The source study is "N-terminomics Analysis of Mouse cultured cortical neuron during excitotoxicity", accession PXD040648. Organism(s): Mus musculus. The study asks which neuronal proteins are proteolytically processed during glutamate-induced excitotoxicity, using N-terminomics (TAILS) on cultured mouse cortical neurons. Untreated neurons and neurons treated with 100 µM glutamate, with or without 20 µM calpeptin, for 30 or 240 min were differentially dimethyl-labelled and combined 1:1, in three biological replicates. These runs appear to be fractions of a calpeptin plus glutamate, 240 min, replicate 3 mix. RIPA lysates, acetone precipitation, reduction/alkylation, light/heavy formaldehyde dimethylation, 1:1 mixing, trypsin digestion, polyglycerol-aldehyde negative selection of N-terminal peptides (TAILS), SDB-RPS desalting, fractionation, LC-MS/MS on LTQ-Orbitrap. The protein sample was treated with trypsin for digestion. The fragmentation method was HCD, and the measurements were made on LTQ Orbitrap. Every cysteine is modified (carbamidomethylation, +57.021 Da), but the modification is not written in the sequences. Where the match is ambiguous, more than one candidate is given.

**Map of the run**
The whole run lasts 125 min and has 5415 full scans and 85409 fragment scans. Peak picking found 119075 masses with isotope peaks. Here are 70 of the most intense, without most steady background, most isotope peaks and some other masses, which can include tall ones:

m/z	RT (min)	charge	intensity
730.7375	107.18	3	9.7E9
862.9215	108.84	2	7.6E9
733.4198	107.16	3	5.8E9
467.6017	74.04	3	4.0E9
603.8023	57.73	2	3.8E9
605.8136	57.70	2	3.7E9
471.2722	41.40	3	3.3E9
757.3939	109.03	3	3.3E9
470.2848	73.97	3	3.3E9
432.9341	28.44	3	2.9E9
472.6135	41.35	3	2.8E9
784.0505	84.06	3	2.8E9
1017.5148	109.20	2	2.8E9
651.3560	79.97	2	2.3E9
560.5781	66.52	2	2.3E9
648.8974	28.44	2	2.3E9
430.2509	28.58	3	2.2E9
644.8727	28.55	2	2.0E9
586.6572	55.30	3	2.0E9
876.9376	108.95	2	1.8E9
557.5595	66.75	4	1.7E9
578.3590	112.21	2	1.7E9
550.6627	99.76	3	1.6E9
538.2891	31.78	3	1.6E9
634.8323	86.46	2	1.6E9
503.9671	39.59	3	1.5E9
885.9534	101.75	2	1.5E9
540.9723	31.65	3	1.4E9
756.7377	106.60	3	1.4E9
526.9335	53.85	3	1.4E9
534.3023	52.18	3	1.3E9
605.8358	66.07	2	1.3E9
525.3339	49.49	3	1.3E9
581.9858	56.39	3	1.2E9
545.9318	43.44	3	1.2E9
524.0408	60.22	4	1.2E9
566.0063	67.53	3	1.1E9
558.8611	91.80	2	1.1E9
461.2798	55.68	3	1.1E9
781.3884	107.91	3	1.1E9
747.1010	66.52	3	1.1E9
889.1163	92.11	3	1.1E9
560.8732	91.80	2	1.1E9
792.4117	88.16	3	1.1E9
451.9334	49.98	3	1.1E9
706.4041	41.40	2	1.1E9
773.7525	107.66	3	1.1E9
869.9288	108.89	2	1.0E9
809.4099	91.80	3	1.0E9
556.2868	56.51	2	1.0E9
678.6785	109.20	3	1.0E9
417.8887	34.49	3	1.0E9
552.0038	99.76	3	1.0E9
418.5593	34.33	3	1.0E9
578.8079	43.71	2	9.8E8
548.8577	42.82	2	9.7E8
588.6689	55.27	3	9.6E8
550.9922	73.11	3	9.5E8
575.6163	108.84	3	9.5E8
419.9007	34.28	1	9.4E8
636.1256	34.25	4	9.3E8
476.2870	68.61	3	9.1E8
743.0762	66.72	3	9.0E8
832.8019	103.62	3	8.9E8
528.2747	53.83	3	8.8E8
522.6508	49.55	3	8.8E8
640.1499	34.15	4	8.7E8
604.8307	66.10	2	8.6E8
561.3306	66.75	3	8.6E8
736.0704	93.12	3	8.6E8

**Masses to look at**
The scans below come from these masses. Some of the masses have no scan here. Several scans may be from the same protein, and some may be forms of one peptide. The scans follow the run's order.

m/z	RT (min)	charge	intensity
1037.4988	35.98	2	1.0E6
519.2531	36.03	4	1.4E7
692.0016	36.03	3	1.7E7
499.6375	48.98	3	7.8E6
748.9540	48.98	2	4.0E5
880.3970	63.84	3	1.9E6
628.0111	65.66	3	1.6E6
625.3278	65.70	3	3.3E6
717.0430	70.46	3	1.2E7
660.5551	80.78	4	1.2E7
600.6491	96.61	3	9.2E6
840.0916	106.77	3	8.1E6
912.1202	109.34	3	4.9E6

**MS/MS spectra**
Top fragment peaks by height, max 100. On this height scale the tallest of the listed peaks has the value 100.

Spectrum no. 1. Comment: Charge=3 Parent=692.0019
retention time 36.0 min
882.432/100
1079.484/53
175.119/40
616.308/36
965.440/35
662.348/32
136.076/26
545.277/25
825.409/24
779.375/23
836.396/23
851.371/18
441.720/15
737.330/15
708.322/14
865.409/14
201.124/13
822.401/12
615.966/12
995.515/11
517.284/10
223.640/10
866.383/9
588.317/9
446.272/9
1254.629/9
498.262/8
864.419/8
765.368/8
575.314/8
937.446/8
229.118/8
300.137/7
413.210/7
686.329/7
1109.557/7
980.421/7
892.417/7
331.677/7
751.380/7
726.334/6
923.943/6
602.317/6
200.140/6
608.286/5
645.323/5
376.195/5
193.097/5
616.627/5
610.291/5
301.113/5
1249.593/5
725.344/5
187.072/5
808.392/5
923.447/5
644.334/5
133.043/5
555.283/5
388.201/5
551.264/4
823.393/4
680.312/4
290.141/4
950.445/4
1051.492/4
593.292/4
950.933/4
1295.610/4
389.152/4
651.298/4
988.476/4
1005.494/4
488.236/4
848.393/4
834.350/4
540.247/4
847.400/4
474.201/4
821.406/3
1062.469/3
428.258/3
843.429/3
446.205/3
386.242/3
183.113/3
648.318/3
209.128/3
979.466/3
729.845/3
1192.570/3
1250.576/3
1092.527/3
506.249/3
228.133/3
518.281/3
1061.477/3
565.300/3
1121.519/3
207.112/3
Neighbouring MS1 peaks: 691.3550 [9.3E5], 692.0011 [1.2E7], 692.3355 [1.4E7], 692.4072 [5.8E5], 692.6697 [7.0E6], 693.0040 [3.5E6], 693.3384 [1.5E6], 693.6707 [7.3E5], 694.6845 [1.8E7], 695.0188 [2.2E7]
What it could be:
#1 VECK(+28.03)AYGENIGYSEK(+28.03)DR - high, 90%
Protein: Sodium/potassium-transporting ATPase subunit beta-1 (Atp1b1, P14094)
Ion assignments:
- y1, 175.119
- y3, 446.272
- y3++, 223.640
- y4, 575.314
- y5, 662.348
- y5++, 331.677
- y6, 825.409
- y6++, 413.210
- y7, 882.432
- y7++, 441.720
- y8, 995.515
- y8++, 498.262
- y9, 1109.557
- y9++, 555.283
- y11, 1295.610
- y11++, 648.318
- y12++, 729.845
- y13++, 765.368
- y14++, 843.429
- y15++, 923.447
- y15+++, 615.966
- b2, 229.118
- b3, 389.152
- b4, 545.277
- b5, 616.308
- b6, 779.375
- b7, 836.396
- b8, 965.440
- b9, 1079.484
- b9++, 540.247
- b10, 1192.570
- b11, 1249.593
- b16++, 950.445
- y3-H2O, 428.258
- y5-H2O, 644.334
- y5-NH3, 645.323
- y6-NH3, 808.392
- y7-H2O, 864.419
- y7-NH3, 865.409
- y9-NH3, 1092.527
- b9-H2O, 1061.477
- a2, 201.124
- a4, 517.284
- a5, 588.317
- a6, 751.380
- a8, 937.446
- a9, 1051.492
- p-NH3+++, 686.329
- internal GE, 187.072
- internal NI-CO, 200.140
- internal NI, 228.133
- internal GEN, 301.113
- internal CK(+28.03)A, 388.201
- internal ECK(+28.03), 446.205
- internal SEK(+28.03)D, 488.236
- internal CK(+28.03)AY, 551.264
- Imm-C(cam), 133.043
- Imm-Y, 136.076
- y15++ iso1, 923.943

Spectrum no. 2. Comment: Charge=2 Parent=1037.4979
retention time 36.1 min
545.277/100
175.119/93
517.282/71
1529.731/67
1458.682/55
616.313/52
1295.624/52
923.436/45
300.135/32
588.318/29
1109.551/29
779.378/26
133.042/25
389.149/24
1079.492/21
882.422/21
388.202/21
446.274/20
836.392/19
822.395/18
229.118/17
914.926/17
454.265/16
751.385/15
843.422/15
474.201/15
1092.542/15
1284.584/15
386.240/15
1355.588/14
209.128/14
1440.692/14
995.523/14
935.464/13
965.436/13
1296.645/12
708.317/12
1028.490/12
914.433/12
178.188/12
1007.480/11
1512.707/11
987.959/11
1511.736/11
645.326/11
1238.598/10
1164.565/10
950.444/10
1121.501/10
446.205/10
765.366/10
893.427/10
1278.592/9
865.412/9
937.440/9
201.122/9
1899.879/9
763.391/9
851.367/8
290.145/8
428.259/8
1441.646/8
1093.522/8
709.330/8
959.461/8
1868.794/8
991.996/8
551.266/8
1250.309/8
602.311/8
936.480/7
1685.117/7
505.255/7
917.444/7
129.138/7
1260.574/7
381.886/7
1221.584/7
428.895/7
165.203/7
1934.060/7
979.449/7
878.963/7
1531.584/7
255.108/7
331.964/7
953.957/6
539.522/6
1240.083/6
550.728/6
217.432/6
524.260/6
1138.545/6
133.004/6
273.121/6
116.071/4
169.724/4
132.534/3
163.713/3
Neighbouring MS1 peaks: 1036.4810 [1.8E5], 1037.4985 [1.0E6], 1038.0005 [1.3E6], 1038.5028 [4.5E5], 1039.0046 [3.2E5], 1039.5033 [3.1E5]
The same neutral mass as scan 1, at another charge and at about the same time. The peaks in common include scan 1's y3, y7, y8, y9, y11, y13++, y14++ and y15++.
What it could be:
#1 VECK(+28.03)AYGENIGYSEK(+28.03)DR - high, 90%
Protein: Sodium/potassium-transporting ATPase subunit beta-1 (Atp1b1, P14094)
Ion assignments:
- y1, 175.119
- y2, 290.145
- y3, 446.274
- y7, 882.422
- y8, 995.523
- y9, 1109.551
- y10, 1238.598
- y11, 1295.624
- y12, 1458.682
- y13, 1529.731
- y13++, 765.366
- y14++, 843.422
- y15++, 923.436
- y16++, 987.959
- b2, 229.118
- b3, 389.149
- b4, 545.277
- b5, 616.313
- b6, 779.378
- b7, 836.392
- b8, 965.436
- b9, 1079.492
- b16, 1899.879
- b16++, 950.444
- y2-NH3, 273.121
- y3-H2O, 428.259
- y5-NH3, 645.326
- y7-NH3, 865.412
- y9-NH3, 1092.542
- y10-NH3, 1221.584
- y11-NH3, 1278.592
- y12-H2O, 1440.692
- y12-NH3, 1441.646
- y13-H2O, 1511.736
- y13-NH3, 1512.707
- y15-H2O++, 914.433
- y15-NH3++, 914.926
- y16-NH3++, 979.449
- a2, 201.122
- a4, 517.282
- a5, 588.318
- a6, 751.385
- a8, 937.440
- p-H2O++, 1028.490
- internal CK(+28.03)A, 388.202
- internal ECK(+28.03), 446.205
- internal CK(+28.03)AY, 551.266
- Imm-C(cam), 133.042

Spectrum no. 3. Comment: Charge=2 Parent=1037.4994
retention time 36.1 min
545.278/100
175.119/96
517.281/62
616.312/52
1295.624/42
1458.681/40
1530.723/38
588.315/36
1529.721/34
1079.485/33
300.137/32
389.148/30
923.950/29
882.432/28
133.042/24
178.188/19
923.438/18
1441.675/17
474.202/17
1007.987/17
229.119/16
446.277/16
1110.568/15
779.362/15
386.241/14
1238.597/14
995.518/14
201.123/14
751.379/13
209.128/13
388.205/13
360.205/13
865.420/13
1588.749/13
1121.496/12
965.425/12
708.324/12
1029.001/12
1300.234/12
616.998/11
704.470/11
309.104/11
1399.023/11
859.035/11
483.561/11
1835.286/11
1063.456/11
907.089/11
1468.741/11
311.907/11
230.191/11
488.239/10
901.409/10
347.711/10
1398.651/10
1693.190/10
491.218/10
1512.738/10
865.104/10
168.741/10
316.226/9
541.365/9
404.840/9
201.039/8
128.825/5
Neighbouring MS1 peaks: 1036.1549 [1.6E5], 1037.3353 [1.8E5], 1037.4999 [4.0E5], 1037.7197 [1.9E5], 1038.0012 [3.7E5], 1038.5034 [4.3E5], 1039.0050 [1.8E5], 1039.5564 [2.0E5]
Same neutral mass as scan 1, at another charge and at about the same time. The peaks in common include that scan's b8, b9, y1, y3, y7, y8, y11 and y15++.
What it could be:
#1 VECK(+28.03)AYGENIGYSEK(+28.03)DR - high, 90%
Protein: Sodium/potassium-transporting ATPase subunit beta-1 (Atp1b1, P14094)
Ion assignments:
- y1, 175.119
- y3, 446.277
- y7, 882.432
- y8, 995.518
- y10, 1238.597
- y11, 1295.624
- y12, 1458.681
- y13, 1529.721
- y15++, 923.438
- b2, 229.119
- b3, 389.148
- b4, 545.278
- b5, 616.312
- b6, 779.362
- b8, 965.425
- b9, 1079.485
- y12-NH3, 1441.675
- a2, 201.123
- a4, 517.281
- a5, 588.315
- a6, 751.379
- p-NH3++, 1029.001
- Imm-C(cam), 133.042
- y13 iso1, 1530.723

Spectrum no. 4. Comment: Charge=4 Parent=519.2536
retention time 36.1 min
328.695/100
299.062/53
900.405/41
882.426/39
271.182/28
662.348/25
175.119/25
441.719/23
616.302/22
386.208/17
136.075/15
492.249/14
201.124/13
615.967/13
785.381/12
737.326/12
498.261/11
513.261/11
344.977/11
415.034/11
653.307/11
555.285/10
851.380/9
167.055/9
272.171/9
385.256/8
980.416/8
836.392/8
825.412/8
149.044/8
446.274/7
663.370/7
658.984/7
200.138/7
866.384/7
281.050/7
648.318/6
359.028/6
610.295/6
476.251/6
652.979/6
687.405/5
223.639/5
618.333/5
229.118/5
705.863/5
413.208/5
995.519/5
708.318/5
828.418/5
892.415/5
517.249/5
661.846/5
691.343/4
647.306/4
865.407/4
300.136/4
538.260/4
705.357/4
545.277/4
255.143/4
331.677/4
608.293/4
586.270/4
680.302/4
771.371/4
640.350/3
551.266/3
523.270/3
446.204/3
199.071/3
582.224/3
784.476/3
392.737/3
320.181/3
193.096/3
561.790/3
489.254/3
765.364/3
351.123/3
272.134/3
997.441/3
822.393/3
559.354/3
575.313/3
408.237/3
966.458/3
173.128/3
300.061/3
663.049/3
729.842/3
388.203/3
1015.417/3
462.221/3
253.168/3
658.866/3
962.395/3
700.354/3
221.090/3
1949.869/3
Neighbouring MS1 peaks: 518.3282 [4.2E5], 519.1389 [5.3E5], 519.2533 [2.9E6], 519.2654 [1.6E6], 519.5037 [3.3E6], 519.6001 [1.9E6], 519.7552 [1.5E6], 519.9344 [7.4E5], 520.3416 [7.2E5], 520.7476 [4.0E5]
The same neutral mass as scan 3, at another charge and at about the same time. Shared peaks include scan 3's b2, b4, b5, y1, y3, y7 and y8.
What it could be:
#1 VECK(+28.03)AYGENIGYSEK(+28.03)DR - high, 90%
Protein: Sodium/potassium-transporting ATPase subunit beta-1 (Atp1b1, P14094)
Ion assignments:
- y1, 175.119
- y3, 446.274
- y3++, 223.639
- y4, 575.313
- y5, 662.348
- y5++, 331.677
- y6, 825.412
- y6++, 413.208
- y7, 882.426
- y7++, 441.719
- y8, 995.519
- y8++, 498.261
- y9++, 555.285
- y11++, 648.318
- y12++, 729.842
- y13++, 765.364
- y15+++, 615.967
- y16+++, 658.984
- b2, 229.118
- b4, 545.277
- b5, 616.302
- b7, 836.392
- y2-H2O, 272.134
- y7-NH3, 865.407
- y8-H2O++, 489.254
- a2, 201.124
- internal CK(+28.03)A, 388.203
- internal ECK(+28.03), 446.204
- internal CK(+28.03)AY, 551.266
- Imm-Y, 136.075

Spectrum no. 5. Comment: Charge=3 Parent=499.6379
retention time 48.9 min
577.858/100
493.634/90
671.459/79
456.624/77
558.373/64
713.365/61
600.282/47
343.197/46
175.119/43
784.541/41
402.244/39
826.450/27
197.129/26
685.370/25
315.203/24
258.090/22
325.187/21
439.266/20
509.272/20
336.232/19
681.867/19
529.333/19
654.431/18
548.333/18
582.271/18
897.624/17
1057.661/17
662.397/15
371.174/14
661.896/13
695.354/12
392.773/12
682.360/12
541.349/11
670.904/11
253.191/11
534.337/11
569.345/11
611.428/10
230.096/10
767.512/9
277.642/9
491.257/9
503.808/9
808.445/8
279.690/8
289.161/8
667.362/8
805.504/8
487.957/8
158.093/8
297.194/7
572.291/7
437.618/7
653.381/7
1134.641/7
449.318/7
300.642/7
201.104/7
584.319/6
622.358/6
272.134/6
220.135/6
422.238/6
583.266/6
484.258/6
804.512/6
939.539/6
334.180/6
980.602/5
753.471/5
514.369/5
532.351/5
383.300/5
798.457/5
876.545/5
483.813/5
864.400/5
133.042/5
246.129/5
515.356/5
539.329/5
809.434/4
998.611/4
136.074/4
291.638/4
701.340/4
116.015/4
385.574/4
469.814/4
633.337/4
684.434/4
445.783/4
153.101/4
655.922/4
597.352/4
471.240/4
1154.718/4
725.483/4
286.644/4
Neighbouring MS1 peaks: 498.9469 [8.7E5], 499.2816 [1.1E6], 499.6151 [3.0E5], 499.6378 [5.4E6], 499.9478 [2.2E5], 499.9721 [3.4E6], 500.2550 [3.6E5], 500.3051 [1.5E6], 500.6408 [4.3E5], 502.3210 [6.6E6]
What it could be:
#1 EGK(+28.03)PCIIIK(+28.03)LNR - high, 90%
Protein: Sodium/potassium-transporting ATPase subunit beta-1 (Atp1b1, P14094)
Ion assignments:
- y1, 175.119
- y2, 289.161
- y3, 402.244
- y4, 558.373
- y4++, 279.690
- y5, 671.459
- y5++, 336.232
- y6, 784.541
- y6++, 392.773
- y7, 897.624
- y7++, 449.318
- y8, 1057.661
- y8++, 529.333
- y9, 1154.718
- y9++, 577.858
- y9+++, 385.574
- y10++, 655.922
- y10+++, 437.618
- y11++, 684.434
- y11+++, 456.624
- b3, 343.197
- b5, 600.282
- b5++, 300.642
- b6, 713.365
- b7, 826.450
- b8, 939.539
- b9++, 548.333
- b11++, 661.896
- y1-NH3, 158.093
- y2-NH3, 272.134
- y4-NH3, 541.349
- y5-NH3, 654.431
- y6-NH3, 767.512
- y9-NH3++, 569.345
- b3-H2O, 325.187
- b4-H2O, 422.238
- b5-H2O, 582.271
- b5-H2O++, 291.638
- b6-H2O, 695.354
- b7-H2O, 808.445
- b9-H2O++, 539.329
- b11-NH3++, 653.381
- a3, 315.203
- a5, 572.291
- a6, 685.370
- a7, 798.457
- p-H2O+++, 493.634
- internal PC-CO, 230.096
- internal PC, 258.090
- internal PCI, 371.174
- internal IIK(+28.03), 383.300
- internal GK(+28.03)PC, 471.240
- internal PCII, 484.258
- internal PCIIIK(+28.03), 753.471
- Imm-C(cam), 133.042
- b11++ iso1, 662.397

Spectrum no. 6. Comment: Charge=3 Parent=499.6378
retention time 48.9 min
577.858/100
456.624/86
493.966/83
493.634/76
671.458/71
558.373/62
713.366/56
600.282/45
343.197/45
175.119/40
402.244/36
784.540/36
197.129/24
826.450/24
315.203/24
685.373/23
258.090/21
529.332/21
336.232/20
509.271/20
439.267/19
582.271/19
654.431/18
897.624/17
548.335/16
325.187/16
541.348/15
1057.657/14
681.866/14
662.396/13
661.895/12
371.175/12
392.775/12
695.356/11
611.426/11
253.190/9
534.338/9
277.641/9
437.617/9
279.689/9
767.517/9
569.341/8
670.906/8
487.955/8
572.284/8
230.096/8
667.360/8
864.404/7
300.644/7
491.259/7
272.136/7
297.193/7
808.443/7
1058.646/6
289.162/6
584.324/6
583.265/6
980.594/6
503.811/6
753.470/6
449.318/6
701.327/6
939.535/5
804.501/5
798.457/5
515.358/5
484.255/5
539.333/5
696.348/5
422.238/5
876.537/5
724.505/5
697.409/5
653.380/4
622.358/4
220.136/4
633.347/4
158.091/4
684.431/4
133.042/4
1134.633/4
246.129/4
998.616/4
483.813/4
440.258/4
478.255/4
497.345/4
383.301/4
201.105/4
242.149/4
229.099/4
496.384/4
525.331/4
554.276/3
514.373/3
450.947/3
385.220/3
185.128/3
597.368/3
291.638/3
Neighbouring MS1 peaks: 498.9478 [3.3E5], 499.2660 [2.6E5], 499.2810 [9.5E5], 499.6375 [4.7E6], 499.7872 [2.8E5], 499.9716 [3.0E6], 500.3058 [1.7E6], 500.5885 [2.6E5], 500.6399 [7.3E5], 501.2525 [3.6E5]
The same precursor as scan 5 and at about the same time. Shared peaks include scan 5's y7, y7++, y8, y8++, y9++, y10+++, y11++ and y11+++.
What it could be:
#1 EGK(+28.03)PCIIIK(+28.03)LNR - high, 90%
Protein: Sodium/potassium-transporting ATPase subunit beta-1 (Atp1b1, P14094)
Ion assignments:
- y1, 175.119
- y2, 289.162
- y3, 402.244
- y4, 558.373
- y4++, 279.689
- y5, 671.458
- y5++, 336.232
- y6, 784.540
- y6++, 392.775
- y7, 897.624
- y7++, 449.318
- y8, 1057.657
- y8++, 529.332
- y9++, 577.858
- y10+++, 437.617
- y11++, 684.431
- y11+++, 456.624
- b3, 343.197
- b5, 600.282
- b5++, 300.644
- b6, 713.366
- b7, 826.450
- b8, 939.535
- b9++, 548.335
- b11++, 661.895
- y1-NH3, 158.091
- y2-NH3, 272.136
- y3-NH3, 385.220
- y4-NH3, 541.348
- y5-NH3, 654.431
- y6-NH3, 767.517
- y9-NH3++, 569.341
- b3-H2O, 325.187
- b4-H2O, 422.238
- b5-H2O, 582.271
- b5-H2O++, 291.638
- b6-H2O, 695.356
- b7-H2O, 808.443
- b9-H2O++, 539.333
- b11-NH3++, 653.380
- a3, 315.203
- a5, 572.284
- a6, 685.373
- a7, 798.457
- p-H2O+++, 493.634
- p-NH3+++, 493.966
- internal PC-CO, 230.096
- internal PC, 258.090
- internal PCI, 371.175
- internal IIK(+28.03), 383.301
- internal PCII, 484.255
- internal IIIK(+28.03), 496.384
- internal IK(+28.03)LN, 497.345
- internal PCIIIK(+28.03), 753.470
- Imm-C(cam), 133.042
- b11++ iso1, 662.396

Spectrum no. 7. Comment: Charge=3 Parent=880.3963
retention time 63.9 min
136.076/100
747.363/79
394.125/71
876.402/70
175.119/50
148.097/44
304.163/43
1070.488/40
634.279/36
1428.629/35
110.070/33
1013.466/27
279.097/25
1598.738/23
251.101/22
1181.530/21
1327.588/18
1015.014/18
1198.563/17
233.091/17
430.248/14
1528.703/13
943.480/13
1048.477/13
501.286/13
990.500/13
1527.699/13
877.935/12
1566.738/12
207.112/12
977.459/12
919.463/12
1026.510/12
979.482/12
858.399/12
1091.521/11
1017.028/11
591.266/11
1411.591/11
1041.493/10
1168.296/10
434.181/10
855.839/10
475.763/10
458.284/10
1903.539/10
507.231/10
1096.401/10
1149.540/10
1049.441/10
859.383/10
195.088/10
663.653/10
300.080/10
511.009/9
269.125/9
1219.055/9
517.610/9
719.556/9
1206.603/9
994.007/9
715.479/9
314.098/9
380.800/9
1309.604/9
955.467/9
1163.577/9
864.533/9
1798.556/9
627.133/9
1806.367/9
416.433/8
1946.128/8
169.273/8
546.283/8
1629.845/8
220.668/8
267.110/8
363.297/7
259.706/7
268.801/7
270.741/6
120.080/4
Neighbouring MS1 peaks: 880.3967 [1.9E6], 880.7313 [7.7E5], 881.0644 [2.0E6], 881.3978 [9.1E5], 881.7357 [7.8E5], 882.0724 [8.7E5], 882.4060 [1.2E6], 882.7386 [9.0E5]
What it could be: no reliable match

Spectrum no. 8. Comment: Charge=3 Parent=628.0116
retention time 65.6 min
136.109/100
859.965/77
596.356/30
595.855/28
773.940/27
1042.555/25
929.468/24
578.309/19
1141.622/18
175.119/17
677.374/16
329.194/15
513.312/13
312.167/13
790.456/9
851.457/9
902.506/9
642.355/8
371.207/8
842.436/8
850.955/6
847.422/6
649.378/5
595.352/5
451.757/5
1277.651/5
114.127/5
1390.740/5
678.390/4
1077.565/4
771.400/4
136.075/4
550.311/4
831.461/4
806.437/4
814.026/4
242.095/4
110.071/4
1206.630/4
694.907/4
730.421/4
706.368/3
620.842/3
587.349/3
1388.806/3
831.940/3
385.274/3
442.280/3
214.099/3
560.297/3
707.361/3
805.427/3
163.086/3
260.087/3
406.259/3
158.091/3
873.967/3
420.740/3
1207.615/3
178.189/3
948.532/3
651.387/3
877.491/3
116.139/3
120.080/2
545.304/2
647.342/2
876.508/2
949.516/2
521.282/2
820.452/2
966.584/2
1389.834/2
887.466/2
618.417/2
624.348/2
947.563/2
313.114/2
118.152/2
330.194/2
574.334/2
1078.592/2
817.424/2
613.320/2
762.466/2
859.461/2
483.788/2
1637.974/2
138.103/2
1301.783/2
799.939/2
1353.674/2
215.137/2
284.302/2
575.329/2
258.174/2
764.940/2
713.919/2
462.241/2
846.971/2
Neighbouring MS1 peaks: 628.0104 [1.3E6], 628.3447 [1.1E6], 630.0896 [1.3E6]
What it could be:
#1 (+32.06)-MGDSASK(+32.06)VISAEEALPGR - high, 90%
Protein: Mitochondrial peptide methionine sulfoxide reductase (Msra, Q9D6Y7)
Ion assignments:
- y1, 175.119
- y3, 329.194
- y4, 442.280
- y5, 513.312
- y6, 642.355
- y7, 771.400
- y8, 842.436
- y9, 929.468
- y10, 1042.555
- y11, 1141.622
- y12, 1301.783
- y12++, 651.387
- y13, 1388.806
- y13++, 694.907
- y14++, 730.421
- y15++, 773.940
- y16++, 831.461
- y17++, 859.965
- b7++, 371.207
- b8++, 420.740
- b12++, 620.842
- y1-NH3, 158.091
- y3-NH3, 312.167
- y6-H2O, 624.348
- y15-H2O++, 764.940
- y17-H2O++, 850.955
- y17-NH3++, 851.457
- a1, 136.109
- internal GDS, 260.087
- internal SASK(+32.06), 406.259

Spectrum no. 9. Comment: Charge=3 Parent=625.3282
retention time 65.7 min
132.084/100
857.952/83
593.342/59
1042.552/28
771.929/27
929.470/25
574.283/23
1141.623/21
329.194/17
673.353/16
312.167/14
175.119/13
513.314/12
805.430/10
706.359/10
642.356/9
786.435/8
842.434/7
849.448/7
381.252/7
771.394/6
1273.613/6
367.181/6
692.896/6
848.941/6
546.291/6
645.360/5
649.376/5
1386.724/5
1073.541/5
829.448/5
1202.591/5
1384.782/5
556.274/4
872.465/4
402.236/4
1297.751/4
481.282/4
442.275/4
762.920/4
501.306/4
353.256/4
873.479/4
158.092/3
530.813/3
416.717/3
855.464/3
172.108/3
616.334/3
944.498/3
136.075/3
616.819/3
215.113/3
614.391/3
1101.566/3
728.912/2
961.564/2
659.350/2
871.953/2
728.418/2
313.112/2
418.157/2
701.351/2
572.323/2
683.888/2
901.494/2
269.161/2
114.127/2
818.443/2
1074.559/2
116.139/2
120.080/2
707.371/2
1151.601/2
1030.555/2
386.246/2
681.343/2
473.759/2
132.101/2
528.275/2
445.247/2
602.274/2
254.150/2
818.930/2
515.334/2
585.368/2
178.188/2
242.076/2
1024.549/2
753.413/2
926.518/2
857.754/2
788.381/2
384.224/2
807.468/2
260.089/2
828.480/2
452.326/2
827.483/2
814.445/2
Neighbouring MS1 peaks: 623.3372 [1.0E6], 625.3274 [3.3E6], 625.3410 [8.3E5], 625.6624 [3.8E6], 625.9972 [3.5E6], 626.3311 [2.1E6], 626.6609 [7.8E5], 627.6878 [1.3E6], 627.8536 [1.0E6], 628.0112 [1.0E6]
Compared with scan 8, the neutral mass is about 8.05 Da lighter. Shared peaks include scan 8's y4, y5, y6, y7, y8, y9, y10 and y11. Moved by the same mass, divided by the ion's charge: scan 8's b7++ to 367.181, b8++ to 416.717, b12++ to 616.819.
What it could be:
#1 (+28.03)-MGDSASK(+28.03)VISAEEALPGR - high, 90%
Protein: Mitochondrial peptide methionine sulfoxide reductase (Msra, Q9D6Y7)
Ion assignments:
- y1, 175.119
- y3, 329.194
- y4, 442.275
- y5, 513.314
- y6, 642.356
- y7, 771.394
- y8, 842.434
- y9, 929.470
- y10, 1042.552
- y11, 1141.623
- y12, 1297.751
- y12++, 649.376
- y13, 1384.782
- y13++, 692.896
- y14++, 728.418
- y15++, 771.929
- y16++, 829.448
- y17++, 857.952
- b7++, 367.181
- b8++, 416.717
- b12++, 616.819
- b13++, 681.343
- y1-NH3, 158.092
- y2-NH3, 215.113
- y3-NH3, 312.167
- y10-H2O, 1024.549
- y13-H2O++, 683.888
- y15-H2O++, 762.920
- y17-H2O++, 848.941
- y17-NH3++, 849.448
- a1, 132.084
- internal GDS-H2O, 242.076
- internal GDS, 260.089
- internal SASK(+28.03), 402.236

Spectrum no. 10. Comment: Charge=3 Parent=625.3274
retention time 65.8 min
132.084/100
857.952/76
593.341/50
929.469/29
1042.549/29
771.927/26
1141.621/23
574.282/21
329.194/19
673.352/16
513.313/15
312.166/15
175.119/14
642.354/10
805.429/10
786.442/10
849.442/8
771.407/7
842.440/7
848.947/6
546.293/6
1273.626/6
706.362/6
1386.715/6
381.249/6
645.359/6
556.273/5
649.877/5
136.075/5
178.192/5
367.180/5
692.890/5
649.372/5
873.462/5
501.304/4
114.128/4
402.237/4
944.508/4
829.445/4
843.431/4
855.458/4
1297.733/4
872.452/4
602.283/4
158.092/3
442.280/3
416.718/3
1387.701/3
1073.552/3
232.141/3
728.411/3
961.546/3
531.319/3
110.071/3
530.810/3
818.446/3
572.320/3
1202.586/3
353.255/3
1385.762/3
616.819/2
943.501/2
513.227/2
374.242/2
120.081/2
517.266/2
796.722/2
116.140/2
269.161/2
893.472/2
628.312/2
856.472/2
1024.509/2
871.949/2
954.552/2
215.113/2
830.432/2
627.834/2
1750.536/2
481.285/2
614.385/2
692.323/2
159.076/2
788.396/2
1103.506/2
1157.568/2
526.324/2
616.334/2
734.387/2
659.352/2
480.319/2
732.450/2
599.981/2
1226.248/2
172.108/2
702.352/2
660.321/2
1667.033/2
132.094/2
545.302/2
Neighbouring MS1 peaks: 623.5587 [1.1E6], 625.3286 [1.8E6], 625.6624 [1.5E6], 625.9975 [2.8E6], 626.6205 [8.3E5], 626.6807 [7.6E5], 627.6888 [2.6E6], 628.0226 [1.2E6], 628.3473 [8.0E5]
Same precursor as scan 9 and at about the same time. The peaks in common include scan 9's y11, y12, y12++, y13++, y14++, y15++, y16++ and y17++.
What it could be:
#1 (+28.03)-MGDSASK(+28.03)VISAEEALPGR - high, 90%
Protein: Mitochondrial peptide methionine sulfoxide reductase (Msra, Q9D6Y7)
Ion assignments:
- y1, 175.119
- y2, 232.141
- y3, 329.194
- y4, 442.280
- y5, 513.313
- y6, 642.354
- y7, 771.407
- y8, 842.440
- y9, 929.469
- y10, 1042.549
- y11, 1141.621
- y12, 1297.733
- y12++, 649.372
- y13++, 692.890
- y14++, 728.411
- y15++, 771.927
- y16++, 829.445
- y17++, 857.952
- b7++, 367.180
- b8++, 416.718
- b12++, 616.819
- y1-NH3, 158.092
- y2-NH3, 215.113
- y3-NH3, 312.166
- y17-H2O++, 848.947
- y17-NH3++, 849.442
- a1, 132.084
- internal SA, 159.076
- internal SASK(+28.03), 402.237
- y12++ iso1, 649.877

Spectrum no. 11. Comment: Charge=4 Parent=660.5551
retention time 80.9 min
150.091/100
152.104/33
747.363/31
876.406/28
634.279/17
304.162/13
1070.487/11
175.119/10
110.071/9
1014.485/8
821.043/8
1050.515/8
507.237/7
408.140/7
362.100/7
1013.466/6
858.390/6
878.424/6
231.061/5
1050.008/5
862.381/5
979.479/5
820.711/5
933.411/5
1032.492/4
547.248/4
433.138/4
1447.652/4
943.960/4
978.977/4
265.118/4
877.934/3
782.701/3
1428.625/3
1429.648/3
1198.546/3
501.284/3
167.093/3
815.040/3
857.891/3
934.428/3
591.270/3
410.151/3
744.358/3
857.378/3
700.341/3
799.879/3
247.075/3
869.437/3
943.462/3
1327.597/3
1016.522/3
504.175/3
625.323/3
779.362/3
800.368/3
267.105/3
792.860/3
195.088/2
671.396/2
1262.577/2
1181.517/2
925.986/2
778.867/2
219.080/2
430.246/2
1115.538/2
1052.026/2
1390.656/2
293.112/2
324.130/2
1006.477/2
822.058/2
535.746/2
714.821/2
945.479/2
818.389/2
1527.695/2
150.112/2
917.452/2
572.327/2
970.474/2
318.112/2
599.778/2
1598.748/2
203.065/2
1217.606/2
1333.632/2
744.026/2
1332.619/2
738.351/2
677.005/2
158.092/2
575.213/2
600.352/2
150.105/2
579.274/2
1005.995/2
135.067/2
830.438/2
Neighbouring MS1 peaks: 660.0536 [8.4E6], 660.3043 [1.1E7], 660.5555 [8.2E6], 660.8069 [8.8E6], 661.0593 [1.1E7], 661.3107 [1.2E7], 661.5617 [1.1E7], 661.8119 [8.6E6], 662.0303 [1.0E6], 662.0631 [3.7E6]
What it could be:
#1 YDDM(+15.99)AAAMK(+28.03)AVTEQGHELSNEER - high, 90%
Protein: 14-3-3 protein beta/alpha (Ywhab, Q9CQV8)
Ion assignments:
- y1, 175.119
- y2, 304.162
- y4, 547.248
- y5, 634.279
- y6, 747.363
- y7, 876.406
- y8, 1013.466
- y8++, 507.237
- y9, 1070.487
- y9++, 535.746
- y10, 1198.546
- y10++, 599.778
- y11, 1327.597
- y12, 1428.625
- y12++, 714.821
- y13, 1527.695
- y14, 1598.748
- y14++, 799.879
- y15++, 877.934
- y16++, 943.462
- y17++, 978.977
- y18++, 1014.485
- y19++, 1050.008
- y19+++, 700.341
- y1-NH3, 158.092
- y4-H2O++, 265.118
- y7-H2O, 858.390
- y10-NH3, 1181.517
- y17-NH3++, 970.474
- internal GHE, 324.130
- internal AAMK(+28.03), 430.246
- Imm-H, 110.071
- y16++ iso1, 943.960
- y17++ iso1, 979.479
- y19++ iso1, 1050.515

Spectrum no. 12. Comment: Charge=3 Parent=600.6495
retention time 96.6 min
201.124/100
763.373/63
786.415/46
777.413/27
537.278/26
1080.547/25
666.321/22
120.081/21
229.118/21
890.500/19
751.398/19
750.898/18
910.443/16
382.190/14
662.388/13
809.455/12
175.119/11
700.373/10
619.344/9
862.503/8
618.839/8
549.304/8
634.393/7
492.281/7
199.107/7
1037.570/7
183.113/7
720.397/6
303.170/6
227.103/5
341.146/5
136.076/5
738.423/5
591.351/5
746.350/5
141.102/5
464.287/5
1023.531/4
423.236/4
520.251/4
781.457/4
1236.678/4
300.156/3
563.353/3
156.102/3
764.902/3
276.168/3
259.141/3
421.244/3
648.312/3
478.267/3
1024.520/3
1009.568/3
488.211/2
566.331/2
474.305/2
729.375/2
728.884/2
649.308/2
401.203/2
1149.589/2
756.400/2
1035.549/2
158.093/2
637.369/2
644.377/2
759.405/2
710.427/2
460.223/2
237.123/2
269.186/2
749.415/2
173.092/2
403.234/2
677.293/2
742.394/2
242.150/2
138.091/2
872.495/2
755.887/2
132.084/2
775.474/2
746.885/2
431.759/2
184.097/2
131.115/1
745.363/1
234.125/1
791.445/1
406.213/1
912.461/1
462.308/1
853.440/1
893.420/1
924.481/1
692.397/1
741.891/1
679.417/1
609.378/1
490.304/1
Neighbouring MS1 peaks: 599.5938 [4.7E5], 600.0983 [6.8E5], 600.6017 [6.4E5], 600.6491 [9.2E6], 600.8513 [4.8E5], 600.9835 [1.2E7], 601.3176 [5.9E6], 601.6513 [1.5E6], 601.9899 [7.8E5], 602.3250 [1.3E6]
What it could be:
#1 DLATYK(+28.03)GLFPENFTR - high, 90%
Protein: Amphiphysin (Amph, Q7TQF7)
Ion assignments:
- y1, 175.119
- y2, 276.168
- y3, 423.236
- y4, 537.278
- y5, 666.321
- y6, 763.373
- y6++, 382.190
- y7, 910.443
- y8, 1023.531
- y9, 1080.547
- y10, 1236.678
- y10++, 618.839
- y11++, 700.373
- y12++, 750.898
- y13++, 786.415
- b2, 229.118
- b3, 300.156
- b4, 401.203
- b6, 720.397
- b7, 777.413
- b8, 890.500
- b9, 1037.570
- y1-NH3, 158.093
- y2-NH3, 259.141
- y3-NH3, 406.213
- y4-NH3, 520.251
- y5-H2O, 648.312
- y6-H2O, 745.363
- y6-NH3, 746.350
- y7-NH3, 893.420
- y12-H2O++, 741.891
- b7-H2O, 759.405
- b8-H2O, 872.495
- a2, 201.124
- a6, 692.397
- a7, 749.415
- a8, 862.503
- a9, 1009.568
- internal AT, 173.092
- internal PE-CO, 199.107
- internal PE, 227.103
- internal PEN, 341.146
- internal TYK(+28.03)-H2O, 403.234
- internal TYK(+28.03), 421.244
- internal K(+28.03)GLF, 474.305
- internal TYK(+28.03)G, 478.267
- internal FPEN, 488.211
- internal YK(+28.03)GL, 490.304
- internal ATYK(+28.03), 492.281
- Imm-F, 120.081
- Imm-Y, 136.076
- y10++ iso1, 619.344
- y12-H2O++ iso1, 742.394
- y12++ iso1, 751.398

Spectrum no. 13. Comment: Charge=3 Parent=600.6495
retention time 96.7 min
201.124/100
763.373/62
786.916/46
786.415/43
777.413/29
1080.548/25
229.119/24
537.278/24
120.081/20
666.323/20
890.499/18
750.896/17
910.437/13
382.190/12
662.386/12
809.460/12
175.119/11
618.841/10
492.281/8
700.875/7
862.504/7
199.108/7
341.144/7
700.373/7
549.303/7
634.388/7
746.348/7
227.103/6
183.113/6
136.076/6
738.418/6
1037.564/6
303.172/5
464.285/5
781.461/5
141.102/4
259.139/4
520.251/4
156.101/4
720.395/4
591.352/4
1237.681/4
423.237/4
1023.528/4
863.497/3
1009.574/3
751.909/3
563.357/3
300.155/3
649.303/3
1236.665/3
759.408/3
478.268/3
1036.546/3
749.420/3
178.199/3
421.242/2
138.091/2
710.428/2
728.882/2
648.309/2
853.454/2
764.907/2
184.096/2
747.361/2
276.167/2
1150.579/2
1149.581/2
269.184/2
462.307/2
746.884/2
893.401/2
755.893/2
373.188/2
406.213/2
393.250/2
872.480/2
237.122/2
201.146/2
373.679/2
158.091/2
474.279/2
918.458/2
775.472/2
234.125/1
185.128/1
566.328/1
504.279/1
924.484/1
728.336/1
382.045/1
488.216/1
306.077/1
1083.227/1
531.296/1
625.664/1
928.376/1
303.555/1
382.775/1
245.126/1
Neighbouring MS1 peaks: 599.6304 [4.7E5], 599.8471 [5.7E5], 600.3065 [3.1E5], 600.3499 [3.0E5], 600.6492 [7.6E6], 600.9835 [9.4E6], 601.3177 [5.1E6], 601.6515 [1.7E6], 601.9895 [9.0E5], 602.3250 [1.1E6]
Same precursor as scan 12 and at about the same time. Recurring here: scan 12's y7, y8, y9, y10, y10++, y11++, y12++ and y13++.
What it could be:
#1 DLATYK(+28.03)GLFPENFTR - high, 90%
Protein: Amphiphysin (Amph, Q7TQF7)
Ion assignments:
- y1, 175.119
- y2, 276.167
- y3, 423.237
- y4, 537.278
- y5, 666.323
- y6, 763.373
- y6++, 382.190
- y7, 910.437
- y8, 1023.528
- y9, 1080.548
- y10, 1236.665
- y10++, 618.841
- y11++, 700.373
- y12++, 750.896
- y13++, 786.415
- b2, 229.119
- b3, 300.155
- b6, 720.395
- b7, 777.413
- b8, 890.499
- b9, 1037.564
- y1-NH3, 158.091
- y2-NH3, 259.139
- y3-NH3, 406.213
- y4-NH3, 520.251
- y5-H2O, 648.309
- y6-NH3, 746.348
- y6-H2O++, 373.188
- y6-NH3++, 373.679
- b7-H2O, 759.408
- b8-H2O, 872.480
- a2, 201.124
- a7, 749.420
- a8, 862.504
- a9, 1009.574
- internal LA, 185.128
- internal PE-CO, 199.108
- internal PE, 227.103
- internal FP, 245.126
- internal PEN, 341.144
- internal TYK(+28.03), 421.242
- internal TYK(+28.03)G, 478.268
- internal FPEN, 488.216
- internal ATYK(+28.03), 492.281
- Imm-F, 120.081
- Imm-Y, 136.076
- y11++ iso1, 700.875
- y13++ iso1, 786.916

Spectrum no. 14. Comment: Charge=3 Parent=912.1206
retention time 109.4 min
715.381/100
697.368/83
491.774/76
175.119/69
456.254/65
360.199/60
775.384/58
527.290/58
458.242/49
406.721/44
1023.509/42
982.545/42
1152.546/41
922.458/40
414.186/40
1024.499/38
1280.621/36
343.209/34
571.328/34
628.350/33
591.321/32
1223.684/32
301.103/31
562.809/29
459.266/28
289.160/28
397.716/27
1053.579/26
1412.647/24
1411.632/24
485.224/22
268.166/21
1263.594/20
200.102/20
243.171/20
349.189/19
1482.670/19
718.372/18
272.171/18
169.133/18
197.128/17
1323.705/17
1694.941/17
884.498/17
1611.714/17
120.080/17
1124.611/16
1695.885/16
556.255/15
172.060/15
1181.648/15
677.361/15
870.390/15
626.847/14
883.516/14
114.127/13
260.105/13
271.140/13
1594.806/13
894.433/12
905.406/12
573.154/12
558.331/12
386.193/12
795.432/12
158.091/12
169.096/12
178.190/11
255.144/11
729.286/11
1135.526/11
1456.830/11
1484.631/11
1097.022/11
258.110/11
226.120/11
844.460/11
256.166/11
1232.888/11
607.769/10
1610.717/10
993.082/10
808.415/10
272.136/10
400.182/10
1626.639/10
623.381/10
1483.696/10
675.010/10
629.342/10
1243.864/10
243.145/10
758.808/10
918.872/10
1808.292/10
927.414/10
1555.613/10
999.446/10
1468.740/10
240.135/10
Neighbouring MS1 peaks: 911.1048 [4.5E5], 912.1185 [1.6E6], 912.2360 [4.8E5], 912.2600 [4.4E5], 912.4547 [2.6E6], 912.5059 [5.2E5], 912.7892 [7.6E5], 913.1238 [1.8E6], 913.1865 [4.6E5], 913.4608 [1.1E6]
What it could be: unassigned

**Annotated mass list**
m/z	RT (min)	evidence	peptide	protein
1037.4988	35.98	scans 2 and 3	VECK(+28.03)AYGENIGYSEK(+28.03)DR	Atp1b1
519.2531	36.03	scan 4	VECK(+28.03)AYGENIGYSEK(+28.03)DR	Atp1b1
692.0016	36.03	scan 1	VECK(+28.03)AYGENIGYSEK(+28.03)DR	Atp1b1
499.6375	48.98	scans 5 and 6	EGK(+28.03)PCIIIK(+28.03)LNR	Atp1b1
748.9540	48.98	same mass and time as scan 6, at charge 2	EGK(+28.03)PCIIIK(+28.03)LNR	Atp1b1
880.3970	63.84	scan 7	unknown	-
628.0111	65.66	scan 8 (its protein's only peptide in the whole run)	(+32.06)-MGDSASK(+32.06)VISAEEALPGR	Msra (rests on one peptide)
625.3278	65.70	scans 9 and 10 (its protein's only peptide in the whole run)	(+28.03)-MGDSASK(+28.03)VISAEEALPGR	Msra (rests on one peptide)
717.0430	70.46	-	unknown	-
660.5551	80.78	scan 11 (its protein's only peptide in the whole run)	YDDM(+15.99)AAAMK(+28.03)AVTEQGHELSNEER	Ywhab (rests on one peptide)
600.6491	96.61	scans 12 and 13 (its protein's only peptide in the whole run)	DLATYK(+28.03)GLFPENFTR	Amph (rests on one peptide)
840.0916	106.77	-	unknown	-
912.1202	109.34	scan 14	unknown	-

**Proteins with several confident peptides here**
- Scans 1, 2, 3, 4, 5 and 6: 2 peptides of Sodium/potassium-transporting ATPase subunit beta-1 (Atp1b1, P14094). These scans cover residues 171-182 and 275-291 of its 304 residues.